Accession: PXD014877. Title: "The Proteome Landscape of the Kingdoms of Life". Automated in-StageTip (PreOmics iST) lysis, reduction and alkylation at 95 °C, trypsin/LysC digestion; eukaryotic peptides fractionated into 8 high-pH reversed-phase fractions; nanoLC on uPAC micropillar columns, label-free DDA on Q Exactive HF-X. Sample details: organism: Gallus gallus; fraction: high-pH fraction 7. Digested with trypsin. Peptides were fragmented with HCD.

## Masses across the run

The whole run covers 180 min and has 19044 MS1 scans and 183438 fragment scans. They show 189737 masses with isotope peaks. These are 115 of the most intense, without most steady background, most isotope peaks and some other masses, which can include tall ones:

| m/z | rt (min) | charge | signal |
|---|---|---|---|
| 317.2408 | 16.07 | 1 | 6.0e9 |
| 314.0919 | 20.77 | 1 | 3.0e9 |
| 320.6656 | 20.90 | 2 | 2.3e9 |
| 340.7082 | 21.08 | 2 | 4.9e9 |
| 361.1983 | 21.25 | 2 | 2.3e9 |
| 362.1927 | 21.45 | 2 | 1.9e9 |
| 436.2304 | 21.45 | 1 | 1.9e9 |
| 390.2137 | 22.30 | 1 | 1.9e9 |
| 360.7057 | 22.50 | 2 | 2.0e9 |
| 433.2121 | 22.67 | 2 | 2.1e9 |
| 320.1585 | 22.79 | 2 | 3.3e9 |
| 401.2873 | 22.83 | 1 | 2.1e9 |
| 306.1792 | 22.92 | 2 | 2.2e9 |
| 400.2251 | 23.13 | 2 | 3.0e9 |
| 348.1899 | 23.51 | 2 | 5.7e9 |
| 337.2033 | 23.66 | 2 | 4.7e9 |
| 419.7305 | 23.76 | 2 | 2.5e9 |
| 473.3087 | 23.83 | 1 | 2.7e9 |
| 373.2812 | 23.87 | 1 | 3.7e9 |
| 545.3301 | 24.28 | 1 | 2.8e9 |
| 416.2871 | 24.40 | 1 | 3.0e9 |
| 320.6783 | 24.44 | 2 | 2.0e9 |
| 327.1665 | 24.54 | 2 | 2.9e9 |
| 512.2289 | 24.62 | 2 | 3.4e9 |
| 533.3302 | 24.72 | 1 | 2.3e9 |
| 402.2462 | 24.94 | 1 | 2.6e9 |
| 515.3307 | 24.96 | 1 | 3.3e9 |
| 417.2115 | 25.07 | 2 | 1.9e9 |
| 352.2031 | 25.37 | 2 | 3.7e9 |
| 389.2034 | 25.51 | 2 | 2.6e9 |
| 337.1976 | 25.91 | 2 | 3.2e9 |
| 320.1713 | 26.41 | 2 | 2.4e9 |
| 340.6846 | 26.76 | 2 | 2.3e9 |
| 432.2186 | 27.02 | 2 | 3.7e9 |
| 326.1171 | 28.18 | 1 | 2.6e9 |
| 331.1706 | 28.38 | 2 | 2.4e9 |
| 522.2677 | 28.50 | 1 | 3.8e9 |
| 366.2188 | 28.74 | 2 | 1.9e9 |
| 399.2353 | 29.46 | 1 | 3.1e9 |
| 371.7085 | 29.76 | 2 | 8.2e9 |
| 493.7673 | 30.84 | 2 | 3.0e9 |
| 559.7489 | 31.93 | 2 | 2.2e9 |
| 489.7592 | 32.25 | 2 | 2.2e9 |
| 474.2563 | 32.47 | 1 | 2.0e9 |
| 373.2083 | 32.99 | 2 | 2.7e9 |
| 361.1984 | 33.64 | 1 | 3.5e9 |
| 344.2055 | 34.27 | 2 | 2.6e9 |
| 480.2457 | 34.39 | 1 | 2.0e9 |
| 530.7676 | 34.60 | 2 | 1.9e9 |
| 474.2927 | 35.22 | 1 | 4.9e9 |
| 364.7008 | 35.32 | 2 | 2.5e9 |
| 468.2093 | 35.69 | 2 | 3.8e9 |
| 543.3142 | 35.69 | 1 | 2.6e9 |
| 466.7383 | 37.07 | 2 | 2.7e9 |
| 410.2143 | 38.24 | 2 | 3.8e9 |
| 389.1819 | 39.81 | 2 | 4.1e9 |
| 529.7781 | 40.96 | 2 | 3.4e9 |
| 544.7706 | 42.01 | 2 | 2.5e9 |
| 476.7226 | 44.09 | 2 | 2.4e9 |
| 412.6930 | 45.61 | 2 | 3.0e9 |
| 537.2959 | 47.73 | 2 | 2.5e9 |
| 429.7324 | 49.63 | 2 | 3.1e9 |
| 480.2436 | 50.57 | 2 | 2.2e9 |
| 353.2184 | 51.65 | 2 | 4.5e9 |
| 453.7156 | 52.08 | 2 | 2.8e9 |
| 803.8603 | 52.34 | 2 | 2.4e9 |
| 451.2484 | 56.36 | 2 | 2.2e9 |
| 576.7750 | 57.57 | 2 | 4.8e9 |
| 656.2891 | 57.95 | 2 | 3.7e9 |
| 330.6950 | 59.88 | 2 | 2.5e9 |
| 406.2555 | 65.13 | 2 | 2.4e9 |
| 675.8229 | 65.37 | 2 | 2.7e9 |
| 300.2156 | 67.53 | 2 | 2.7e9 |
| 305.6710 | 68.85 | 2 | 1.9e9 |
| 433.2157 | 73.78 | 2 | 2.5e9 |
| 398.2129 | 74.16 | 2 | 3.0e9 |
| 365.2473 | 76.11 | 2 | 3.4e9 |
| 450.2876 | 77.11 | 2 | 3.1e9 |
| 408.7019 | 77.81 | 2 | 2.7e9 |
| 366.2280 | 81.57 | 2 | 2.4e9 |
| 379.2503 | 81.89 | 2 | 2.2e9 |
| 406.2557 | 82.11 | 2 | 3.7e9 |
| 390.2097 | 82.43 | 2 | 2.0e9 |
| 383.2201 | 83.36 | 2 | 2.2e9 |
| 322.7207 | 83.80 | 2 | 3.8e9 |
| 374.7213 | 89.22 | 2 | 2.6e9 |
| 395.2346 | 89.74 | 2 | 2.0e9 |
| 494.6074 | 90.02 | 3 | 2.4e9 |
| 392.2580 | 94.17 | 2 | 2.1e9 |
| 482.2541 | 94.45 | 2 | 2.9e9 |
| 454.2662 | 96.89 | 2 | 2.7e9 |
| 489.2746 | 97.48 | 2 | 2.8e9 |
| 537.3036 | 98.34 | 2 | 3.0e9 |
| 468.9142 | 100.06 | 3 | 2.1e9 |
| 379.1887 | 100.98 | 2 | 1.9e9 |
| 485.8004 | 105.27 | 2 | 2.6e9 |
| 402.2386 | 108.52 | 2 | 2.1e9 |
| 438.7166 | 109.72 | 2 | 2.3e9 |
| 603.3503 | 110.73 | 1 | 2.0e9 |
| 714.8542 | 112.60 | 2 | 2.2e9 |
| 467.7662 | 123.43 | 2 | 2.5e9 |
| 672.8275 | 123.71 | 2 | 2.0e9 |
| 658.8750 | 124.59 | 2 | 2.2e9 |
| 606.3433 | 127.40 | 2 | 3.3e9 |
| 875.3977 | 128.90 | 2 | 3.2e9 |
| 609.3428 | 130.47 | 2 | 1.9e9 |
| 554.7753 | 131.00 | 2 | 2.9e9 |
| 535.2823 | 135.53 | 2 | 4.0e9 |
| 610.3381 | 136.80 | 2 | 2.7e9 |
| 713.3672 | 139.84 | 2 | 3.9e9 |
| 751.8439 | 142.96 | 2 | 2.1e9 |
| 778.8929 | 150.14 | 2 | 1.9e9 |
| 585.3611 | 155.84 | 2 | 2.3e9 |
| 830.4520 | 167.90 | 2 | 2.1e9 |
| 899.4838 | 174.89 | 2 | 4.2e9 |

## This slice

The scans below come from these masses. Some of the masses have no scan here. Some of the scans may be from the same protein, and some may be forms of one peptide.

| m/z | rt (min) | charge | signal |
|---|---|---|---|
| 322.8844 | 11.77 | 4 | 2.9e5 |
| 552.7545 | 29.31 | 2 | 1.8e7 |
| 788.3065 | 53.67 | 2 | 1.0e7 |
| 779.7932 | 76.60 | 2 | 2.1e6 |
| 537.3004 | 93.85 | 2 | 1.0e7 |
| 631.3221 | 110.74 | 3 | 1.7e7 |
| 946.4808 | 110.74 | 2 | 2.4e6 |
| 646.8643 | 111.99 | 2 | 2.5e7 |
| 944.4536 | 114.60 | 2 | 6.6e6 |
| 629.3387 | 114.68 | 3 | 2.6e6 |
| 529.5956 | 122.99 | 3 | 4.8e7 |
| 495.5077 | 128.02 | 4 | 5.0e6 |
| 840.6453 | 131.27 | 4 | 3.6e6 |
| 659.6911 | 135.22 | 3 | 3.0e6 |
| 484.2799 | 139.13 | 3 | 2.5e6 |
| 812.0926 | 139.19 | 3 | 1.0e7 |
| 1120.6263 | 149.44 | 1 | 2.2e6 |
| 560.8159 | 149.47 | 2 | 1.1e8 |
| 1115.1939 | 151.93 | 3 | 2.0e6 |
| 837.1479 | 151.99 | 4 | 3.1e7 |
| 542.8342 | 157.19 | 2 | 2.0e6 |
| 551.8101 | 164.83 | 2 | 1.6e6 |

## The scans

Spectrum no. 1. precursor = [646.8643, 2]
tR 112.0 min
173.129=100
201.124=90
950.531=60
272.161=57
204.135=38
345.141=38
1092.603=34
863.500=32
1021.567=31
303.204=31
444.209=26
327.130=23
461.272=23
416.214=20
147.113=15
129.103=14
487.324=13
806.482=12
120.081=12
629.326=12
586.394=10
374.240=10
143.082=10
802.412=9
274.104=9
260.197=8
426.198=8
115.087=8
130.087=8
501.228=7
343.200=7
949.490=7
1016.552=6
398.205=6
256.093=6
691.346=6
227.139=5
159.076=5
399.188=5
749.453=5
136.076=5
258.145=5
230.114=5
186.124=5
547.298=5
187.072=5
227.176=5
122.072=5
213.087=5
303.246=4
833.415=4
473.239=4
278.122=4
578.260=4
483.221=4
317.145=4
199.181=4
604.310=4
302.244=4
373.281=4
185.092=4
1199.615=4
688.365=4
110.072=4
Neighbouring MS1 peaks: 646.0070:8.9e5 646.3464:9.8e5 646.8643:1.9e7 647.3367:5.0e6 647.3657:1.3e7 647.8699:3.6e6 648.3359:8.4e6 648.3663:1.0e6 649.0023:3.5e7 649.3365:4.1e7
Leading candidate: SLAASGGYVNIIK (0.99)
From: Ankyrin repeat and KH domain containing 1 (EIF4EBP3, A0A8V0XYX9) (or a close relative)
Fragment annotation: 147.113 [y1], 260.197 [y2], 373.281 [y3], 487.324 [y4], 586.394 [y5], 749.453 [y6], 806.482 [y7], 863.500 [y8], 950.531 [y9], 1021.567 [y10], 1092.603 [y11], 201.124 [b2], 272.161 [b3], 343.200 [b4], 129.103 [y1-H2O], 130.087 [y1-NH3], 173.129 [a2], 115.087 [internal-AA-CO], 143.082 [internal-AA], 159.076 [internal-AS], 199.181 [internal-II-CO], 227.176 [internal-II], 230.114 [internal-AAS], 136.076 [imm. Y]

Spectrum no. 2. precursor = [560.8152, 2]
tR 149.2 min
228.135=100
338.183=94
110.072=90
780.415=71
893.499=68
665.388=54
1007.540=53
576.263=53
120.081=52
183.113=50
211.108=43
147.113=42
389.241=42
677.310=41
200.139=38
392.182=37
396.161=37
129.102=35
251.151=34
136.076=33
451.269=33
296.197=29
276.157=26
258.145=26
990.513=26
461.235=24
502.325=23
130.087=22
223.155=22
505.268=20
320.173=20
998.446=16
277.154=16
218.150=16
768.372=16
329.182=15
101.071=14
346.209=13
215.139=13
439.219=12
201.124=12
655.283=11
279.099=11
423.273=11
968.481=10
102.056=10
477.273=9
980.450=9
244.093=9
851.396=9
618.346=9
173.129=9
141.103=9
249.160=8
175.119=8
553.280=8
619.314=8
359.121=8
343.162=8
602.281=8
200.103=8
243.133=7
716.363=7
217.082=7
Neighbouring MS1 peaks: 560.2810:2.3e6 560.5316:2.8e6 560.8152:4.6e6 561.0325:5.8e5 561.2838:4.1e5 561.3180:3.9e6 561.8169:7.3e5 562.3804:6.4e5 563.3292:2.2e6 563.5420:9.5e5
Leading candidate: LNLDYLLEK (0.99)
From: Developmentally-regulated GTP-binding protein 2 (DRG2, F1NIK3)
Fragment annotation: 147.113 [y1], 276.157 [y2], 389.241 [y3], 502.325 [y4], 665.388 [y5], 780.415 [y6], 893.499 [y7], 1007.540 [y8], 228.135 [b2], 619.314 [b5], 129.102 [y1-H2O], 130.087 [y1-NH3], 258.145 [y2-H2O], 990.513 [y8-NH3], 211.108 [b2-NH3], 439.219 [b4-NH3], 602.281 [b5-NH3], 200.139 [a2], 215.139 [internal-LE-CO], 243.133 [internal-LE], 249.160 [internal-YL-CO], 277.154 [internal-YL], 279.099 [internal-DY], 343.162 [internal-NLD], 392.182 [internal-LDY], 505.268 [internal-LDYL], 102.056 [imm. E], 136.076 [imm. Y]

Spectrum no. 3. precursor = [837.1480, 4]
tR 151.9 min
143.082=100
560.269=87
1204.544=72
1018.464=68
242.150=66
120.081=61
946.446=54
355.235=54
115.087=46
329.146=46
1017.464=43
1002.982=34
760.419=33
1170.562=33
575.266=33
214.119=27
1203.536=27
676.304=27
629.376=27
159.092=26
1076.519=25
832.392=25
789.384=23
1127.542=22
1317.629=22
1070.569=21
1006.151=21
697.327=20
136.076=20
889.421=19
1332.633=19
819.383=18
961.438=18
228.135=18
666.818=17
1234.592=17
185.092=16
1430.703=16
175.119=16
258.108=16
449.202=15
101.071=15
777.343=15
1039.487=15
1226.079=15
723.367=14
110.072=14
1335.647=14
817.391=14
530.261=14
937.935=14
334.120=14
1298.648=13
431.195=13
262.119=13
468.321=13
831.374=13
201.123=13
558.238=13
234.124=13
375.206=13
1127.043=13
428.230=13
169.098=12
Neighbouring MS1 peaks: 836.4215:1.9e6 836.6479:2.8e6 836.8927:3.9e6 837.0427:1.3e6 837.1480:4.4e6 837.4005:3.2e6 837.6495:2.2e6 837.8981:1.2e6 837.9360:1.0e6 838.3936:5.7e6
Leading candidate: AAADPSYTVQSTFLNNSMLGHVENVHPDNSK selected as M+2 (0.99)
From: Ankyrin repeat and KH domain containing 1 (EIF4EBP3, A0A8V0XYX9)
Fragment annotation: 560.269 [y5], 697.327 [y6], 1039.487 [y9], 1332.633 [y12], 666.818 [y12²⁺], 723.367 [y13²⁺], 832.392 [y15²⁺], 889.421 [y16²⁺], 946.446 [y17²⁺], 1002.982 [y18²⁺], 1076.519 [y19²⁺], 1127.043 [y20²⁺], 1170.562 [y21²⁺], 1234.592 [y22²⁺], 143.082 [b2], 214.119 [b3], 329.146 [b4], 676.304 [b7], 777.343 [b8], 937.935 [y17-NH3²⁺], 1226.079 [y22-NH3²⁺], 115.087 [a2], 185.092 [internal-PS], 201.123 [internal-TV], 228.135 [internal-VQ], 258.108 [internal-AAD], 375.206 [internal-FLN], 449.202 [internal-PSYT], 101.071 [imm. Q], 110.072 [imm. H], 120.081 [imm. F], 136.076 [imm. Y], 1127.542 [y20²⁺ M+1]

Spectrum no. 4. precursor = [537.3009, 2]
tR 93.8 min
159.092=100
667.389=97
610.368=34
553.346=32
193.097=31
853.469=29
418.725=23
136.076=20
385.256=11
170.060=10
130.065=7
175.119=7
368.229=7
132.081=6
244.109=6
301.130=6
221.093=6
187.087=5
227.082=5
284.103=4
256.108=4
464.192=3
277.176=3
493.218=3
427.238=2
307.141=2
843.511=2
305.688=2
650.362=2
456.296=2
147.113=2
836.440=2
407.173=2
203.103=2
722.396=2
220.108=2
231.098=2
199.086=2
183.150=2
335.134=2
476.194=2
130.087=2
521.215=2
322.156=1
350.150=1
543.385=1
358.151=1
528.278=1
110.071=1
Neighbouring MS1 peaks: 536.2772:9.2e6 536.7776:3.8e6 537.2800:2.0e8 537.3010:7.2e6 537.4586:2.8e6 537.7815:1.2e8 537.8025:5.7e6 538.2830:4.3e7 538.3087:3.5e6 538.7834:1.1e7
Leading candidate: unknown

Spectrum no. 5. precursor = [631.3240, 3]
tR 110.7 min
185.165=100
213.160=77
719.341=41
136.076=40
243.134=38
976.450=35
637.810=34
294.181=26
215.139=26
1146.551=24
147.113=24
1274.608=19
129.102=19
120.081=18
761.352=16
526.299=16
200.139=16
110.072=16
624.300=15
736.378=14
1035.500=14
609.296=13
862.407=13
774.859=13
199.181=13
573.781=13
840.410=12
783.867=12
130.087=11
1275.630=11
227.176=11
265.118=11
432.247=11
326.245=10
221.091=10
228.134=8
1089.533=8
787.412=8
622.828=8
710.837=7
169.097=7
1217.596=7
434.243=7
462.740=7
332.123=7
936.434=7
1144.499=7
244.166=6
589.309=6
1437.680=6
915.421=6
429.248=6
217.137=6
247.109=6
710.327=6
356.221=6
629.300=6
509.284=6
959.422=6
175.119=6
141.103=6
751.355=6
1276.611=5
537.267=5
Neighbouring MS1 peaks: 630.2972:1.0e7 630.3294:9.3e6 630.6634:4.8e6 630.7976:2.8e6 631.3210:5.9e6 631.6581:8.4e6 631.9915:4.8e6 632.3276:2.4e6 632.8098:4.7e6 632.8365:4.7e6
Leading candidate: VLLEYGAGINTHSNEFK (0.99)
From: Ankyrin repeat and KH domain containing 1 (EIF4EBP3, A0A8V0XYX9)
Fragment annotation: 147.113 [y1], 294.181 [y2], 537.267 [y4], 624.300 [y5], 761.352 [y6], 862.407 [y7], 976.450 [y8], 1089.533 [y9], 1146.551 [y10], 573.781 [y10²⁺], 1217.596 [y11], 609.296 [y11²⁺], 1274.608 [y12], 637.810 [y12²⁺], 1437.680 [y13], 719.341 [y13²⁺], 783.867 [y14²⁺], 840.410 [y15²⁺], 213.160 [b2], 326.245 [b3], 129.102 [y1-H2O], 130.087 [y1-NH3], 959.422 [y8-NH3], 629.300 [y12-NH3²⁺], 710.837 [y13-NH3²⁺], 774.859 [y14-H2O²⁺], 185.165 [a2], 199.181 [internal-LL-CO], 200.139 [internal-IN-CO], 215.139 [internal-LE-CO], 221.091 [internal-YG], 227.176 [internal-LL], 228.134 [internal-IN], 243.134 [internal-LE], 356.221 [internal-LLE], 110.072 [imm. H], 120.081 [imm. F], 136.076 [imm. Y]

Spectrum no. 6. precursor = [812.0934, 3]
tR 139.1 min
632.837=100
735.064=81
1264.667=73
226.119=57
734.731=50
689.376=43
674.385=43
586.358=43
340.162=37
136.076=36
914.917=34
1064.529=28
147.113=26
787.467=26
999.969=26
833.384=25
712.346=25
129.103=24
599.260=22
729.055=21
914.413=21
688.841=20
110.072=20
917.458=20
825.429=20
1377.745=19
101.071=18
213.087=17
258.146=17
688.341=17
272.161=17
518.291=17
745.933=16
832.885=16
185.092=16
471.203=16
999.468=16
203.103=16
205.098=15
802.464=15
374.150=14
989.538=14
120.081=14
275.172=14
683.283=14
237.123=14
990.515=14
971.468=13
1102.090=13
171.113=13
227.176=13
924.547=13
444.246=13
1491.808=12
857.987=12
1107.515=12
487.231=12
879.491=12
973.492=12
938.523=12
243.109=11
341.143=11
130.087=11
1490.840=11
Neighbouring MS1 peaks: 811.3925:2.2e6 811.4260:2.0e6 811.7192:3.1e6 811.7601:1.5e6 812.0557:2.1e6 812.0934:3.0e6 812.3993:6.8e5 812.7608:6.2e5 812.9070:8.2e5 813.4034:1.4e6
Leading candidate: ETPQNMQIILPDQHISLAQQK selected as M+2 (0.85)
From: Ankyrin repeat and KH domain containing 1 (EIF4EBP3, A0A8V0XYX9)
Fragment annotation: 147.113 [y1], 275.172 [y2], 674.385 [y6], 787.467 [y7], 1264.667 [y11], 632.837 [y11²⁺], 1377.745 [y12], 689.376 [y12²⁺], 1490.840 [y13], 802.464 [y14²⁺], 734.731 [y19³⁺], 129.103 [y1-H2O], 130.087 [y1-NH3], 258.146 [y2-NH3], 518.291 [y9-NH3²⁺], 857.987 [y15-NH3²⁺], 213.087 [b2-H2O], 683.283 [b6-H2O], 203.103 [a2], 272.161 [internal-SLA], 340.162 [internal-PQN], 374.150 [internal-QNM], 471.203 [internal-PQNM], 487.231 [internal-NMQI], 599.260 [internal-PQNMQ], 712.346 [internal-PQNMQI], 101.071 [imm. Q], 110.072 [imm. H], 735.064 [y19³⁺ M+1]

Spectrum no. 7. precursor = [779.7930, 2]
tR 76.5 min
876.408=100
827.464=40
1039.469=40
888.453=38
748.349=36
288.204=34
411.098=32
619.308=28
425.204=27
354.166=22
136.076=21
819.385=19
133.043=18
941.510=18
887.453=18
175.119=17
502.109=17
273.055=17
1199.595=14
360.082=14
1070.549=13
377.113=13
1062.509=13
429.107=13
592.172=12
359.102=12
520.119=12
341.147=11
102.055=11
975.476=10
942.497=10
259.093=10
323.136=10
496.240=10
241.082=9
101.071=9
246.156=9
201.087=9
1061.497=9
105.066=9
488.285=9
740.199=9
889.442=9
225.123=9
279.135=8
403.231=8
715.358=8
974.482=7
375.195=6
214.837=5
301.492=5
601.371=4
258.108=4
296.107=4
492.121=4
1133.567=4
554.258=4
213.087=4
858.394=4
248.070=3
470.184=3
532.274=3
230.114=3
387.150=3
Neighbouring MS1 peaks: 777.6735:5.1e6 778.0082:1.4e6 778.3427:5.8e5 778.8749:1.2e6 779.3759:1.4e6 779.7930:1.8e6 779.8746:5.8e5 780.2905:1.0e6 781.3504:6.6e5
Leading candidate: C(+39.99)ESC(+57.02)YGAESEDIR (0.75)
From: Endoplasmic reticulum-Golgi intermediate compartment protein (ERGIC3, R4GJ83), if the peptide is right
Fragment annotation: 175.119 [y1], 288.204 [y2], 403.231 [y3], 532.274 [y4], 619.308 [y5], 748.349 [y6], 819.385 [y7], 876.408 [y8], 1039.469 [y9], 273.055 [b2], 520.119 [b4], 740.199 [b6], 858.394 [y8-H2O], 502.109 [b4-H2O], 492.121 [a4], 201.087 [internal-AE], 248.070 [internal-SC(+57.02)], 258.108 [internal-GAE], 359.102 [internal-ESC(+57.02)-H2O], 377.113 [internal-ESC(+57.02)], 102.055 [imm. E], 133.043 [imm. C(cam)], 136.076 [imm. Y]

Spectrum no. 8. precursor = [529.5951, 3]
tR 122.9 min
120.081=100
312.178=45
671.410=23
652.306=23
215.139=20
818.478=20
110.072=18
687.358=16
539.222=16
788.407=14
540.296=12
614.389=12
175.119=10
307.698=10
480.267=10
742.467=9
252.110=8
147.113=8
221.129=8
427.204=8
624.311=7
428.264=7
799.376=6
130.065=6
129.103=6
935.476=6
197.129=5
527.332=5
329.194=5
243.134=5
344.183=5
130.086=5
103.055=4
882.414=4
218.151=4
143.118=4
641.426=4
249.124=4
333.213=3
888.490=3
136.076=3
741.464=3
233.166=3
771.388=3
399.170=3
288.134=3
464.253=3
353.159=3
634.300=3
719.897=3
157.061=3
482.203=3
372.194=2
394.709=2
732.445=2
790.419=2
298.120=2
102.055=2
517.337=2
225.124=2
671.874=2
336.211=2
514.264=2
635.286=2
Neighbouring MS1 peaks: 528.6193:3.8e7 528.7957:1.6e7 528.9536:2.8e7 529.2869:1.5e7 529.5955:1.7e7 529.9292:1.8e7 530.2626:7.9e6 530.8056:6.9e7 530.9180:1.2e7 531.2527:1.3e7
Leading candidate: HNTEGIFTFIDHR (0.99)
From: Aryl hydrocarbon receptor nuclear translocator (ARNT, A0A8V1AFH5)
Fragment annotation: 175.119 [y1], 312.178 [y2], 427.204 [y3], 540.296 [y4], 687.358 [y5], 344.183 [y5²⁺], 788.407 [y6], 394.709 [y6²⁺], 935.476 [y7], 252.110 [b2], 353.159 [b3], 482.203 [b4], 539.222 [b5], 652.306 [b6], 799.376 [b7], 771.388 [y6-NH3], 634.300 [b6-H2O], 635.286 [b6-NH3], 882.414 [b8-H2O], 624.311 [a6], 221.129 [internal-FT-CO], 249.124 [internal-FT], 102.055 [imm. E], 110.072 [imm. H], 120.081 [imm. F]

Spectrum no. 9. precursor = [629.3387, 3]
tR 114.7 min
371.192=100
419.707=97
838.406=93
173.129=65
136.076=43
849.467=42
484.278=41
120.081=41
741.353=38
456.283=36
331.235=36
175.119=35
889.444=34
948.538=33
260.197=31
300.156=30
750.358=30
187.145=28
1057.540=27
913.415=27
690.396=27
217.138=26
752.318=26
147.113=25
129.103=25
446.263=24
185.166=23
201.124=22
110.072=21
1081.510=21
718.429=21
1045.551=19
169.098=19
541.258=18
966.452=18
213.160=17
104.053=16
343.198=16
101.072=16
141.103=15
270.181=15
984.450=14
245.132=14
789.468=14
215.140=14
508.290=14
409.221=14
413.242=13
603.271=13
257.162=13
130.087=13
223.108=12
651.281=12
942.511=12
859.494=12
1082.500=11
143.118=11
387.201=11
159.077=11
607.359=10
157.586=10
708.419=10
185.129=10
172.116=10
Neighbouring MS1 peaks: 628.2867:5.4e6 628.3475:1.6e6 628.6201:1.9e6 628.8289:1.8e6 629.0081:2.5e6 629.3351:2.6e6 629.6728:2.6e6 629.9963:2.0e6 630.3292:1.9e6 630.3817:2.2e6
Leading candidate: VPVHTLAMVVPPQEPDR selected as M+1 (0.90)
From: Ankyrin repeat and KH domain containing 1 (EIF4EBP3, A0A8V0XYX9)
Fragment annotation: 175.119 [y1], 387.201 [y3], 741.353 [y6], 838.406 [y7], 419.707 [y7²⁺], 718.429 [b7], 849.467 [b8], 948.538 [b9], 101.072 [imm. Q], 104.053 [imm. M], 110.072 [imm. H]

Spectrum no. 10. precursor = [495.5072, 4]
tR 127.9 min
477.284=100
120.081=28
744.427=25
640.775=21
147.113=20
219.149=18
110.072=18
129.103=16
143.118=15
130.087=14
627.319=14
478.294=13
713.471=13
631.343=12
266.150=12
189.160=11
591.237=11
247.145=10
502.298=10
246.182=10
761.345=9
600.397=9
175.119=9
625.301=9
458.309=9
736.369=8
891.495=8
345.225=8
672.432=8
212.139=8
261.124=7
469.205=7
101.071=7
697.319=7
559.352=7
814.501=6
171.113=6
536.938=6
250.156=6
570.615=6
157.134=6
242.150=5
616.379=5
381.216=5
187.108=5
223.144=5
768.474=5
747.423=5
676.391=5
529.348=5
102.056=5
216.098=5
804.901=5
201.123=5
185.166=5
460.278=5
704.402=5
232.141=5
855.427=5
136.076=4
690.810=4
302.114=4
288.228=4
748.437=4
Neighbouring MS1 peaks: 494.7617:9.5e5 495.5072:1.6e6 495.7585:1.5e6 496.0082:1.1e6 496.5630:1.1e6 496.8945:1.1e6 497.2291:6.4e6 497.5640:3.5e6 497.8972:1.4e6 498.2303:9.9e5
Leading candidate: VGLTHMMEHEDVIQIVK (0.99)
From: Developmentally-regulated GTP-binding protein 2 (DRG2, F1NIK3)
Fragment annotation: 147.113 [y1], 246.182 [y2], 600.397 [y5], 814.501 [y7], 736.369 [y12²⁺], 804.901 [y13²⁺], 536.938 [y13³⁺], 855.427 [y14²⁺], 570.615 [y14³⁺], 627.319 [y16³⁺], 640.775 [b11²⁺], 130.087 [y1-NH3], 129.103 [a2], 101.071 [imm. Q], 102.056 [imm. E], 110.072 [imm. H]

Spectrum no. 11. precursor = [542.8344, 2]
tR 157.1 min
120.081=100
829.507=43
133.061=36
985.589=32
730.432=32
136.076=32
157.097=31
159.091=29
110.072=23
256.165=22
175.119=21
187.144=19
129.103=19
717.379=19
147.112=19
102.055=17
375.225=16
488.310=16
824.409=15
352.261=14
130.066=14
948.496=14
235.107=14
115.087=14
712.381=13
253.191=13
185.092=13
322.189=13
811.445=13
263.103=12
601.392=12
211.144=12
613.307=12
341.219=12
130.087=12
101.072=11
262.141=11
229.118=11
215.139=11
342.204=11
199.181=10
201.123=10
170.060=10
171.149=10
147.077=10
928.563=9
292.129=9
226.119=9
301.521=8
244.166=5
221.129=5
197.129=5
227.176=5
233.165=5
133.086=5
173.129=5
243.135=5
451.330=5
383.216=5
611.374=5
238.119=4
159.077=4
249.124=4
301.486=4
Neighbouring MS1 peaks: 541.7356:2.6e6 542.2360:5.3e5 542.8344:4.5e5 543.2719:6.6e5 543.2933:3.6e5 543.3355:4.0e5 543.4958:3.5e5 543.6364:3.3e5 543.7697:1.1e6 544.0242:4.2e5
Leading candidate: VGVVEILLDK (0.99)
From: Ankyrin repeat and KH domain containing 1 (EIF4EBP3, A0A8V0XYX9)
Fragment annotation: 147.112 [y1], 262.141 [y2], 375.225 [y3], 488.310 [y4], 601.392 [y5], 730.432 [y6], 829.507 [y7], 928.563 [y8], 985.589 [y9], 157.097 [b2], 256.165 [b3], 130.087 [y1-NH3], 129.103 [a2], 342.204 [internal-VEI], 102.055 [imm. E]

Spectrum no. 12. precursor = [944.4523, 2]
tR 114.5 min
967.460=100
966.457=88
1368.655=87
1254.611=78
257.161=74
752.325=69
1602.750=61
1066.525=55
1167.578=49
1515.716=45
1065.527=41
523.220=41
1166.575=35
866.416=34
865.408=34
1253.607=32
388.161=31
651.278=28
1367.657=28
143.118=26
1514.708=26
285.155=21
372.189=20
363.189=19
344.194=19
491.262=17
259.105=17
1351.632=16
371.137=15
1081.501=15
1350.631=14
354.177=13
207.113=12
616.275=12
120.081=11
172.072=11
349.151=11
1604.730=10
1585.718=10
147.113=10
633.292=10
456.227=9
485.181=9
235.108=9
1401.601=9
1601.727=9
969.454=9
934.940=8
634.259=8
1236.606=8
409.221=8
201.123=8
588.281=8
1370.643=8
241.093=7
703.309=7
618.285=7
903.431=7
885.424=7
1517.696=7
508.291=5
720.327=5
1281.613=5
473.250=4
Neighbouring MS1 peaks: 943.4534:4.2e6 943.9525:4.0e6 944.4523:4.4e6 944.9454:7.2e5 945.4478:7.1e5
Leading candidate: GGGISFNSTVTLTQC(+57.02)SEK selected as M+2 (0.98)
From: Developmentally-regulated GTP-binding protein 2 (DRG2, F1NIK3)
Fragment annotation: 147.113 [y1], 363.189 [y3], 523.220 [y4], 651.278 [y5], 752.325 [y6], 865.408 [y7], 966.457 [y8], 1065.527 [y9], 1166.575 [y10], 1253.607 [y11], 1367.657 [y12], 1514.708 [y13], 172.072 [b3], 285.155 [b4], 372.189 [b5], 633.292 [b7], 720.327 [b8], 634.259 [y5-NH3], 1350.631 [y12-NH3], 354.177 [b5-H2O], 616.275 [b7-NH3], 703.309 [b8-NH3], 903.431 [b10-NH3], 257.161 [a4], 344.194 [a5], 934.940 [precursor-NH3²⁺], 201.123 [internal-IS], 207.113 [internal-SF-CO], 235.108 [internal-SF], 349.151 [internal-SFN], 120.081 [imm. F], 866.416 [y7 M+1], 967.460 [y8 M+1], 1066.525 [y9 M+1], 1167.578 [y10 M+1], 1254.611 [y11 M+1], 1351.632 [y12-NH3 M+1], 1368.655 [y12 M+1], 1515.716 [y13 M+1]

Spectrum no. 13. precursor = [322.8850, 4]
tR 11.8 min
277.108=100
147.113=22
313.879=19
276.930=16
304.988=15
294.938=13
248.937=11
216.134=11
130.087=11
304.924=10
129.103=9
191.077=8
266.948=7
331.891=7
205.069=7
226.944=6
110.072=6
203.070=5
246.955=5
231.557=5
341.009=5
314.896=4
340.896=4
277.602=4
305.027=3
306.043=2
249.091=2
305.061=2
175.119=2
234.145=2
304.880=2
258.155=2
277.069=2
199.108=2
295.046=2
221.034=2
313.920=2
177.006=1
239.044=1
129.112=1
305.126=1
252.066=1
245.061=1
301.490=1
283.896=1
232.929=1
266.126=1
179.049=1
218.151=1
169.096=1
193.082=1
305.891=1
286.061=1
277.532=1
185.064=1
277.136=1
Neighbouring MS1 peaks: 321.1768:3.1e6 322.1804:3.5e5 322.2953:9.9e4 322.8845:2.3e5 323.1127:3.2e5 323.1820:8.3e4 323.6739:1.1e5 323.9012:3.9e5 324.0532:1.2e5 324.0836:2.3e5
Leading candidate: not identified

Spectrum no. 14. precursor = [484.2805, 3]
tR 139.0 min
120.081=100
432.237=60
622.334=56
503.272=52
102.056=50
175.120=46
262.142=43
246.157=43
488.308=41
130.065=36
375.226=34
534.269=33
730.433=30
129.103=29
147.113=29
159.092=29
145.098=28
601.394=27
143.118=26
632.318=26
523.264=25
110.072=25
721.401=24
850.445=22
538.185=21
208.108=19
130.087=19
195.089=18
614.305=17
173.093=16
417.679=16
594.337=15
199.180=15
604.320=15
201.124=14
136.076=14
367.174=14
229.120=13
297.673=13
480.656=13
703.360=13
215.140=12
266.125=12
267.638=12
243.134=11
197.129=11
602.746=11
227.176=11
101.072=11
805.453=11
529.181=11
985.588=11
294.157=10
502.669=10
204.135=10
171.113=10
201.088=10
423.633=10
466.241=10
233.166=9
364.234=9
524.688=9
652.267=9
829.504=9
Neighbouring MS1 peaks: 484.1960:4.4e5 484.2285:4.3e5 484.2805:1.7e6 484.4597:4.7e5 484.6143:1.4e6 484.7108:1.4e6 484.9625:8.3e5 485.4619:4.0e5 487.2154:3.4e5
Against scan 11, this peptide measures about 366.17 Da heavier. The peaks in common include that scan's y1, y2, y3, y4, y5, y6, y7 and y9. Shifted by that mass: that scan's b2 to 523.264 (b6 here), b3 to 622.334 (b7 here).
Leading candidate: TAGHVGVVEILLDK (0.99)
From: Ankyrin repeat and KH domain containing 1 (EIF4EBP3, A0A8V0XYX9)
Fragment annotation: 147.113 [y1], 262.142 [y2], 375.226 [y3], 488.308 [y4], 601.394 [y5], 730.433 [y6], 829.504 [y7], 985.588 [y9], 173.093 [b2], 367.174 [b4], 466.241 [b5], 523.264 [b6], 622.334 [b7], 721.401 [b8], 850.445 [b9], 129.103 [y1-H2O], 130.087 [y1-NH3], 604.320 [b7-H2O], 145.098 [a2], 594.337 [a7], 266.125 [internal-AGH], 294.157 [internal-GHV], 102.056 [imm. E], 110.072 [imm. H]

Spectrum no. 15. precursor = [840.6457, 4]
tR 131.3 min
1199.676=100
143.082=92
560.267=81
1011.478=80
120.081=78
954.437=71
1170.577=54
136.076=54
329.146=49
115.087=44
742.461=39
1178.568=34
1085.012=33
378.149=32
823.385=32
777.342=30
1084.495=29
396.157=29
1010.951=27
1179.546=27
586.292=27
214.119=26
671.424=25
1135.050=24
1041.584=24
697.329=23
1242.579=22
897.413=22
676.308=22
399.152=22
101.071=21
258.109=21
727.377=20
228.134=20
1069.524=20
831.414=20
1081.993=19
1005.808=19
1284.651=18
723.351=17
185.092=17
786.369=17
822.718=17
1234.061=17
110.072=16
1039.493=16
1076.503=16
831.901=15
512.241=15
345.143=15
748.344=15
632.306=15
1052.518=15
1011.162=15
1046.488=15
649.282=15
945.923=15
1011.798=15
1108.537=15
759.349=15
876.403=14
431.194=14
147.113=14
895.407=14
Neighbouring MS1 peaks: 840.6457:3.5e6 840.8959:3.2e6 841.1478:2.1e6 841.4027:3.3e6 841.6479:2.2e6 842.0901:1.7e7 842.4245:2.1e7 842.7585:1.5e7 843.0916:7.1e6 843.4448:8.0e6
Leading candidate: AAADPSYTVQSTFLNNSM(+15.99)LGHVENVHPDNSK (0.99)
From: Ankyrin repeat and KH domain containing 1 (EIF4EBP3, A0A8V0XYX9)
Fragment annotation: 147.113 [y1], 560.267 [y5], 697.329 [y6], 1039.493 [y9], 723.351 [y13²⁺], 897.413 [y16²⁺], 954.437 [y17²⁺], 1084.495 [y19²⁺], 1135.050 [y20²⁺], 1178.568 [y21²⁺], 1242.579 [y22²⁺], 1011.162 [y27³⁺], 143.082 [b2], 214.119 [b3], 329.146 [b4], 777.342 [b8], 876.403 [b9], 945.923 [y17-NH3²⁺], 1052.518 [y19-CH4SO²⁺], 1234.061 [y22-NH3²⁺], 115.087 [a2], 185.092 [internal-PS], 228.134 [internal-VQ], 258.109 [internal-AAD], 101.071 [imm. Q], 110.072 [imm. H], 120.081 [imm. F], 136.076 [imm. Y]

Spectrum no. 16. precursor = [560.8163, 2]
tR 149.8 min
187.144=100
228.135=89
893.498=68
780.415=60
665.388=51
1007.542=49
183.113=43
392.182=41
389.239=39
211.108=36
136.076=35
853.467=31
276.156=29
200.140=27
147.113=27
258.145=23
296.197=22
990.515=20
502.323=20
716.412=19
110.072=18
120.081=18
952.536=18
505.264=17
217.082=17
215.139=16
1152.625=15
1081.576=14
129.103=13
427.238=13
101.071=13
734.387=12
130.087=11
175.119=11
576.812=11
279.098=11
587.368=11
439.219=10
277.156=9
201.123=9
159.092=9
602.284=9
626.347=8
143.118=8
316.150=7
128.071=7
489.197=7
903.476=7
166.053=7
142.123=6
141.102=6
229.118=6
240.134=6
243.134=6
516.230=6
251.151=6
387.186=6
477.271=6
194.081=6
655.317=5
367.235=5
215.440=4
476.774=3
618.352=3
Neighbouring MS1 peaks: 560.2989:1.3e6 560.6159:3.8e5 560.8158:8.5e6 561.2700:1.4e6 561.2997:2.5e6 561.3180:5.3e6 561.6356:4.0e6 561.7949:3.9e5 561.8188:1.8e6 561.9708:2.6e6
The same precursor as scan 2. Recurring here: scan 2's y1, y2, y3, y4, y5, y6, y7 and y8.
Leading candidate: LNLDYLLEK (0.99)
From: Developmentally-regulated GTP-binding protein 2 (DRG2, F1NIK3)
Fragment annotation: 147.113 [y1], 276.156 [y2], 389.239 [y3], 502.323 [y4], 665.388 [y5], 780.415 [y6], 893.498 [y7], 1007.542 [y8], 228.135 [b2], 129.103 [y1-H2O], 130.087 [y1-NH3], 258.145 [y2-H2O], 990.515 [y8-NH3], 211.108 [b2-NH3], 439.219 [b4-NH3], 602.284 [b5-NH3], 200.140 [a2], 201.123 [internal-LD-CO], 215.139 [internal-LE-CO], 229.118 [internal-LD], 243.134 [internal-LE], 277.156 [internal-YL], 279.098 [internal-DY], 392.182 [internal-LDY], 505.264 [internal-LDYL], 136.076 [imm. Y]

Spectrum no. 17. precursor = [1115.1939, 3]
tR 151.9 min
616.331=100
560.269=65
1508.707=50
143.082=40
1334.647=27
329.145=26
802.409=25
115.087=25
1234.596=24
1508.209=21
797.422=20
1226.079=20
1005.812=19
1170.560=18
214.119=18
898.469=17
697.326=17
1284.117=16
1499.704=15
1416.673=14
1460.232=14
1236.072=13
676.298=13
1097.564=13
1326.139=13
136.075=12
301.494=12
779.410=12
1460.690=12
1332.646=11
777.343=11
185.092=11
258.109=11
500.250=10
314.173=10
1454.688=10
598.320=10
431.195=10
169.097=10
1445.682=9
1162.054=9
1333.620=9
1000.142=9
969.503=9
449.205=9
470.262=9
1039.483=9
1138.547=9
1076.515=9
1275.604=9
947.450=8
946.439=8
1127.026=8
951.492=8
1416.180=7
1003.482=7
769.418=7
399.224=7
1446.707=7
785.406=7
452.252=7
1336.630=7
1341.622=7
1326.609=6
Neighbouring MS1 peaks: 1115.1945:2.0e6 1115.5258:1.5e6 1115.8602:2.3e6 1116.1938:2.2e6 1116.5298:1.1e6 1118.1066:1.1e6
Relative to scan 15, this peptide measures about 15.99 Da lighter. Shared peaks include scan 15's b2, b3, b4, b8, y5, y6 and y9. Shifted by that mass, divided by the ion's charge: scan 15's y17²⁺ to 946.439, y19²⁺ to 1076.515, y21²⁺ to 1170.560, y22²⁺ to 1234.596.
Leading candidate: AAADPSYTVQSTFLNNSMLGHVENVHPDNSK (0.99)
From: Ankyrin repeat and KH domain containing 1 (EIF4EBP3, A0A8V0XYX9)
Fragment annotation: 560.269 [y5], 697.326 [y6], 1039.483 [y9], 1138.547 [y10], 1275.604 [y11], 1332.646 [y12], 946.439 [y17²⁺], 1076.515 [y19²⁺], 1127.026 [y20²⁺], 1170.560 [y21²⁺], 1234.596 [y22²⁺], 1284.117 [y23²⁺], 1334.647 [y24²⁺], 1416.180 [y25²⁺], 1508.209 [y27²⁺], 143.082 [b2], 214.119 [b3], 329.145 [b4], 676.298 [b7], 777.343 [b8], 1162.054 [y21-NH3²⁺], 1226.079 [y22-NH3²⁺], 1326.139 [y24-NH3²⁺], 1499.704 [y27-NH3²⁺], 115.087 [a2], 185.092 [internal-PS], 258.109 [internal-AAD], 449.205 [internal-PSYT], 136.075 [imm. Y], 1416.673 [y25²⁺ M+1], 1508.707 [y27²⁺ M+1]

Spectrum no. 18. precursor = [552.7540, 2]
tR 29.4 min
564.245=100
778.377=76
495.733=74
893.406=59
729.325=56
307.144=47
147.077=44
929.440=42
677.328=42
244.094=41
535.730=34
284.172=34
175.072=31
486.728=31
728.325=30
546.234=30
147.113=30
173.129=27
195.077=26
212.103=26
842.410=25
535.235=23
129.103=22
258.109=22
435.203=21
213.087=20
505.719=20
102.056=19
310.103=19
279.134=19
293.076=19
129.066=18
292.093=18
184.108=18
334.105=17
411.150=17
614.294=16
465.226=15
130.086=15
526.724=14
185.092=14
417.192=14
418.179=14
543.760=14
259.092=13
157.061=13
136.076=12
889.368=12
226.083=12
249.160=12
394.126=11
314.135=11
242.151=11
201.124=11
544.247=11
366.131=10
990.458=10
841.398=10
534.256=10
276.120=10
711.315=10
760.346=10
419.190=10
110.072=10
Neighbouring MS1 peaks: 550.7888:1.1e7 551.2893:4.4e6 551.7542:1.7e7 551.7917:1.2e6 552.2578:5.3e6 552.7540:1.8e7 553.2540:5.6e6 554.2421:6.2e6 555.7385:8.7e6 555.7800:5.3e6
Leading candidate: NPDTIEQC(+57.02)K (0.99)
From: Endoplasmic reticulum-Golgi intermediate compartment protein (ERGIC3, R4GJ83)
Fragment annotation: 147.113 [y1], 307.144 [y2], 435.203 [y3], 564.245 [y4], 677.328 [y5], 778.377 [y6], 893.406 [y7], 990.458 [y8], 495.733 [y8²⁺], 212.103 [b2], 129.103 [y1-H2O], 130.086 [y1-NH3], 417.192 [y3-H2O], 418.179 [y3-NH3], 546.234 [y4-H2O], 486.728 [y8-H2O²⁺], 195.077 [b2-NH3], 310.103 [b3-NH3], 411.150 [b4-NH3], 184.108 [a2], 185.092 [internal-PD-CO], 213.087 [internal-PD], 258.109 [internal-EQ], 314.135 [internal-PDT], 102.056 [imm. E]

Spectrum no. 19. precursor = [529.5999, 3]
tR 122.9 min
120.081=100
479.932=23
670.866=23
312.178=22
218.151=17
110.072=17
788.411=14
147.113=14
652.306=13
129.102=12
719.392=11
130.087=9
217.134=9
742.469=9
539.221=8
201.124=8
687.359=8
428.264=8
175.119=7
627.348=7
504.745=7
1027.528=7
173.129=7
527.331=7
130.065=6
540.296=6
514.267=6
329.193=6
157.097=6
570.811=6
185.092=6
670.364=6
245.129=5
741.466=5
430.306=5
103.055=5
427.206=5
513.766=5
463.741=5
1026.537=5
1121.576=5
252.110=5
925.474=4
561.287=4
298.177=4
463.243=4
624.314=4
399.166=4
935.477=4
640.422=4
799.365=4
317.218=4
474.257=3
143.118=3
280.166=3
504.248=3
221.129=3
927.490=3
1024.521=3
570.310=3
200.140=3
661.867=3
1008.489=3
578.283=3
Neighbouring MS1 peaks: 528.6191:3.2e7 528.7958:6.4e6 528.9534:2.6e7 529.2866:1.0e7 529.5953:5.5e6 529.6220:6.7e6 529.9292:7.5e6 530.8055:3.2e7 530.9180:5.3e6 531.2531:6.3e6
Same precursor as scan 8 and at about the same time. Shared peaks include that scan's b5, b6, y1, y2, y3, y5, y6 and y7.
Leading candidate: HNTEGIFTFIDHR (0.90)
From: Aryl hydrocarbon receptor nuclear translocator (ARNT, A0A8V1AFH5)
Fragment annotation: 175.119 [y1], 312.178 [y2], 427.206 [y3], 687.359 [y5], 788.411 [y6], 935.477 [y7], 252.110 [b2], 539.221 [b5], 652.306 [b6], 624.314 [a6], 110.072 [imm. H], 120.081 [imm. F]

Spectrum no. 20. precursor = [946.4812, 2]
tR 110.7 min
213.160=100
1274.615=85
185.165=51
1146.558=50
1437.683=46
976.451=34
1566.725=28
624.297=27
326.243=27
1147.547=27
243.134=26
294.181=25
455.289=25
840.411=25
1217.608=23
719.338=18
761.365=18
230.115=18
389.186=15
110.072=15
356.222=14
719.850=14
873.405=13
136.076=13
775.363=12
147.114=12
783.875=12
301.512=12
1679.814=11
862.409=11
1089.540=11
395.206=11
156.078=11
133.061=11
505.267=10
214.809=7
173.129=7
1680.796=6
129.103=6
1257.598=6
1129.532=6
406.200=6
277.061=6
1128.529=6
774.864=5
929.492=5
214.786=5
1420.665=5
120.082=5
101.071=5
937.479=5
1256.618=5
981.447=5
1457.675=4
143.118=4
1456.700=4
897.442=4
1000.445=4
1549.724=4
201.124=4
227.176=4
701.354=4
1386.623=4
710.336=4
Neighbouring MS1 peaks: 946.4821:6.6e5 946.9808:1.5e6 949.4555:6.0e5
Same neutral mass as scan 5, in a different charge state and at about the same time. Shared peaks include scan 5's y9, y10, y11, y12, y13, y13²⁺, y14²⁺ and y15²⁺.
Leading candidate: VLLEYGAGINTHSNEFK (0.99)
From: Ankyrin repeat and KH domain containing 1 (EIF4EBP3, A0A8V0XYX9)
Fragment annotation: 147.114 [y1], 294.181 [y2], 624.297 [y5], 761.365 [y6], 862.409 [y7], 976.451 [y8], 1089.540 [y9], 1146.558 [y10], 1217.608 [y11], 1274.615 [y12], 1437.683 [y13], 719.338 [y13²⁺], 1566.725 [y14], 783.875 [y14²⁺], 1679.814 [y15], 840.411 [y15²⁺], 213.160 [b2], 326.243 [b3], 455.289 [b4], 129.103 [y1-H2O], 406.200 [y3-NH3], 1128.529 [y10-H2O], 1129.532 [y10-NH3], 1256.618 [y12-H2O], 1257.598 [y12-NH3], 1420.665 [y13-NH3], 710.336 [y13-H2O²⁺], 774.864 [y14-H2O²⁺], 775.363 [y14-NH3²⁺], 185.165 [a2], 937.479 [precursor-H2O²⁺], 227.176 [internal-LL], 243.134 [internal-LE], 356.222 [internal-LLE], 110.072 [imm. H], 120.082 [imm. F], 136.076 [imm. Y]

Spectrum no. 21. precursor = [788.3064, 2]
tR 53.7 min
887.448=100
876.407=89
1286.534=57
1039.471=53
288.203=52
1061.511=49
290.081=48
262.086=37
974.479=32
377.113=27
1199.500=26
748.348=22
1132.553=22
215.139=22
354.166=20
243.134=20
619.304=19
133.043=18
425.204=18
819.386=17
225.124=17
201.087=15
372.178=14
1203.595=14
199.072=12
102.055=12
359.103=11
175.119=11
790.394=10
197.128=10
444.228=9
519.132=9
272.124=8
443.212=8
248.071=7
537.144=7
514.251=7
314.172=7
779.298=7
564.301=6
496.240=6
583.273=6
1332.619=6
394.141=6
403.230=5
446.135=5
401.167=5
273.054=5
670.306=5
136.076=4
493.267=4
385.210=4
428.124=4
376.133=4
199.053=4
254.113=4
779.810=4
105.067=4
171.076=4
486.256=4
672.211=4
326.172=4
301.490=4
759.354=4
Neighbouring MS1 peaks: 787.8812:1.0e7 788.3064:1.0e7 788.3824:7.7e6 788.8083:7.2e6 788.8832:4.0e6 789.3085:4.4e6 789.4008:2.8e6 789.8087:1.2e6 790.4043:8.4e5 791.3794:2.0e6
Leading candidate: C(+57.02)ESC(+57.02)YGAESEDIR (0.99)
From: Endoplasmic reticulum-Golgi intermediate compartment protein (ERGIC3, R4GJ83)
Fragment annotation: 175.119 [y1], 288.203 [y2], 403.230 [y3], 619.304 [y5], 748.348 [y6], 819.386 [y7], 876.407 [y8], 1039.471 [y9], 1199.500 [y10], 1286.534 [y11], 290.081 [b2], 377.113 [b3], 537.144 [b4], 359.103 [b3-H2O], 519.132 [b4-H2O], 133.043 [a1], 262.086 [a2], 779.298 [precursor-H2O²⁺], 201.087 [internal-AE], 248.071 [internal-SC(+57.02)], 102.055 [imm. E], 136.076 [imm. Y]

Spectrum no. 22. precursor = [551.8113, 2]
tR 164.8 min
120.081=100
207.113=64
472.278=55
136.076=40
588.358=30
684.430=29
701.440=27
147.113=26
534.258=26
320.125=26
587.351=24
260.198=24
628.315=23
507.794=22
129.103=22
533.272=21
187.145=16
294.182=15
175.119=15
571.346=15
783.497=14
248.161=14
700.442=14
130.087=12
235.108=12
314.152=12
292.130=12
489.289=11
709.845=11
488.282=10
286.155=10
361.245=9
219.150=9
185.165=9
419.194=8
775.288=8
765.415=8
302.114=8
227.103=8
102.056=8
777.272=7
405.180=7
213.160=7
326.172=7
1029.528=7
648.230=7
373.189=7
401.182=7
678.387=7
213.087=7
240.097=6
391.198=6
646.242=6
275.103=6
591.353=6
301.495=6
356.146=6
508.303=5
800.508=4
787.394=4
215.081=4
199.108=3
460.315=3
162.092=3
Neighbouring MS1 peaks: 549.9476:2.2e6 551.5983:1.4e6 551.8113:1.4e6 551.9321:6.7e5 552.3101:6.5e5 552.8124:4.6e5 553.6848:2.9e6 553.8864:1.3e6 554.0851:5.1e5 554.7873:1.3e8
Leading candidate: GDFVIVDPIK (0.98)
From: Probable RNA-binding protein EIF1AD (eif1ad, Q7SY07, Danio rerio)
Fragment annotation: 147.113 [y1], 260.198 [y2], 472.278 [y4], 571.346 [y5], 684.430 [y6], 783.497 [y7], 320.125 [b3], 419.194 [b4], 129.103 [y1-H2O], 130.087 [y1-NH3], 302.114 [b3-H2O], 401.182 [b4-H2O], 292.130 [a3], 391.198 [a4], 326.172 [internal-DPI], 120.081 [imm. F]

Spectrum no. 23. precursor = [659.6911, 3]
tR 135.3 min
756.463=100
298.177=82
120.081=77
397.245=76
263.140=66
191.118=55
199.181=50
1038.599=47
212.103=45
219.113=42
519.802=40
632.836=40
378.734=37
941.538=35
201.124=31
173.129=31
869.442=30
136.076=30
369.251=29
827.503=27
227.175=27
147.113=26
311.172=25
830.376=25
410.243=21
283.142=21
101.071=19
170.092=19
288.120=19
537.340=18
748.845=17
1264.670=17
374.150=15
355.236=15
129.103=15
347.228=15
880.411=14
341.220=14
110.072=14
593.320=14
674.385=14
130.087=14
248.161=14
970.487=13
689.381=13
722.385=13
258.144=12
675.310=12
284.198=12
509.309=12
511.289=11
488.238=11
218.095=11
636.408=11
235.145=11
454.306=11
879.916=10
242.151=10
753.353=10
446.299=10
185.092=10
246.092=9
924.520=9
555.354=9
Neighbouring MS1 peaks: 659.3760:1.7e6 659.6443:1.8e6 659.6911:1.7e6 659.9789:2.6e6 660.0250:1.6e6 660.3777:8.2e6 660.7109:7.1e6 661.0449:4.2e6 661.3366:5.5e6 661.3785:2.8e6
Leading candidate: NMQIILPDQHISLAQQK (0.90)
From: Ankyrin repeat and KH domain containing 1 (EIF4EBP3, A0A8V0XYX9)
Fragment annotation: 147.113 [y1], 674.385 [y6], 924.520 [y8], 1264.670 [y11], 632.836 [y11²⁺], 689.381 [y12²⁺], 246.092 [b2], 374.150 [b3], 129.103 [y1-H2O], 130.087 [y1-NH3], 258.144 [y2-NH3], 218.095 [a2], 101.071 [imm. Q], 110.072 [imm. H]

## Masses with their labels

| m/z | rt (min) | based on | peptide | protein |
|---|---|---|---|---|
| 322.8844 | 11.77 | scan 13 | unknown | - |
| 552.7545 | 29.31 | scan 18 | NPDTIEQC(+57.02)K | ERGIC3 |
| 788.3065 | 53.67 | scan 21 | C(+57.02)ESC(+57.02)YGAESEDIR | ERGIC3 |
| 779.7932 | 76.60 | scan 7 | C(+39.99)ESC(+57.02)YGAESEDIR (uncertain) | ERGIC3, if the peptide is right |
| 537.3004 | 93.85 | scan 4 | unknown | - |
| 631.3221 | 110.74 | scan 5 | VLLEYGAGINTHSNEFK | EIF4EBP3 |
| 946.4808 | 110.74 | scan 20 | VLLEYGAGINTHSNEFK | EIF4EBP3 |
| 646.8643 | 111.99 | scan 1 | SLAASGGYVNIIK | EIF4EBP3 (or a close relative) |
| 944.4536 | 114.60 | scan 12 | GGGISFNSTVTLTQC(+57.02)SEK selected as M+2 | DRG2 |
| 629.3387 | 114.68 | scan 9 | VPVHTLAMVVPPQEPDR selected as M+1 | EIF4EBP3 |
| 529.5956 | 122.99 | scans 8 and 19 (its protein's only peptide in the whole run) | HNTEGIFTFIDHR | ARNT (rests on one peptide) |
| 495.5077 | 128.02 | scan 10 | VGLTHMMEHEDVIQIVK | DRG2 |
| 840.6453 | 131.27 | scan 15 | AAADPSYTVQSTFLNNSM(+15.99)LGHVENVHPDNSK | EIF4EBP3 |
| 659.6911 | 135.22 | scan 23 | NMQIILPDQHISLAQQK | EIF4EBP3 |
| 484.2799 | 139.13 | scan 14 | TAGHVGVVEILLDK | EIF4EBP3 |
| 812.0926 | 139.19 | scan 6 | ETPQNMQIILPDQHISLAQQK selected as M+2 | EIF4EBP3 |
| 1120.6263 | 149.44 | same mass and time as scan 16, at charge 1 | LNLDYLLEK | DRG2 |
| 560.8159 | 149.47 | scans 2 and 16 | LNLDYLLEK | DRG2 |
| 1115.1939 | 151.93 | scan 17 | AAADPSYTVQSTFLNNSMLGHVENVHPDNSK | EIF4EBP3 |
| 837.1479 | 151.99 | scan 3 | AAADPSYTVQSTFLNNSMLGHVENVHPDNSK selected as M+2 | EIF4EBP3 |
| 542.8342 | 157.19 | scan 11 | VGVVEILLDK | EIF4EBP3 |
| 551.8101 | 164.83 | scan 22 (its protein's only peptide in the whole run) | GDFVIVDPIK | eif1ad (rests on one peptide) |

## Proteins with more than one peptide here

- Scans 1, 3, 5, 6, 9, 11, 14, 15, 17, 20 and 23: 8 peptides of Ankyrin repeat and KH domain containing 1 (EIF4EBP3, A0A8V0XYX9). These scans cover residues 347-363, 729-745, 1103-1116, 1166-1178, 1558-1578 and 2308-2338 of its 2679 residues. 1 of the peptides could also come from a close relative.
- Scans 2, 10, 12 and 16: 3 peptides of Developmentally-regulated GTP-binding protein 2 (DRG2, F1NIK3). These scans cover residues 184-201, 274-282 and 347-363 of its 364 residues.
- Scans 18 and 21: 2 peptides of Endoplasmic reticulum-Golgi intermediate compartment protein (ERGIC3, R4GJ83). These scans cover residues 142-154 and 175-183 of its 388 residues. Scan 7 may belong here too.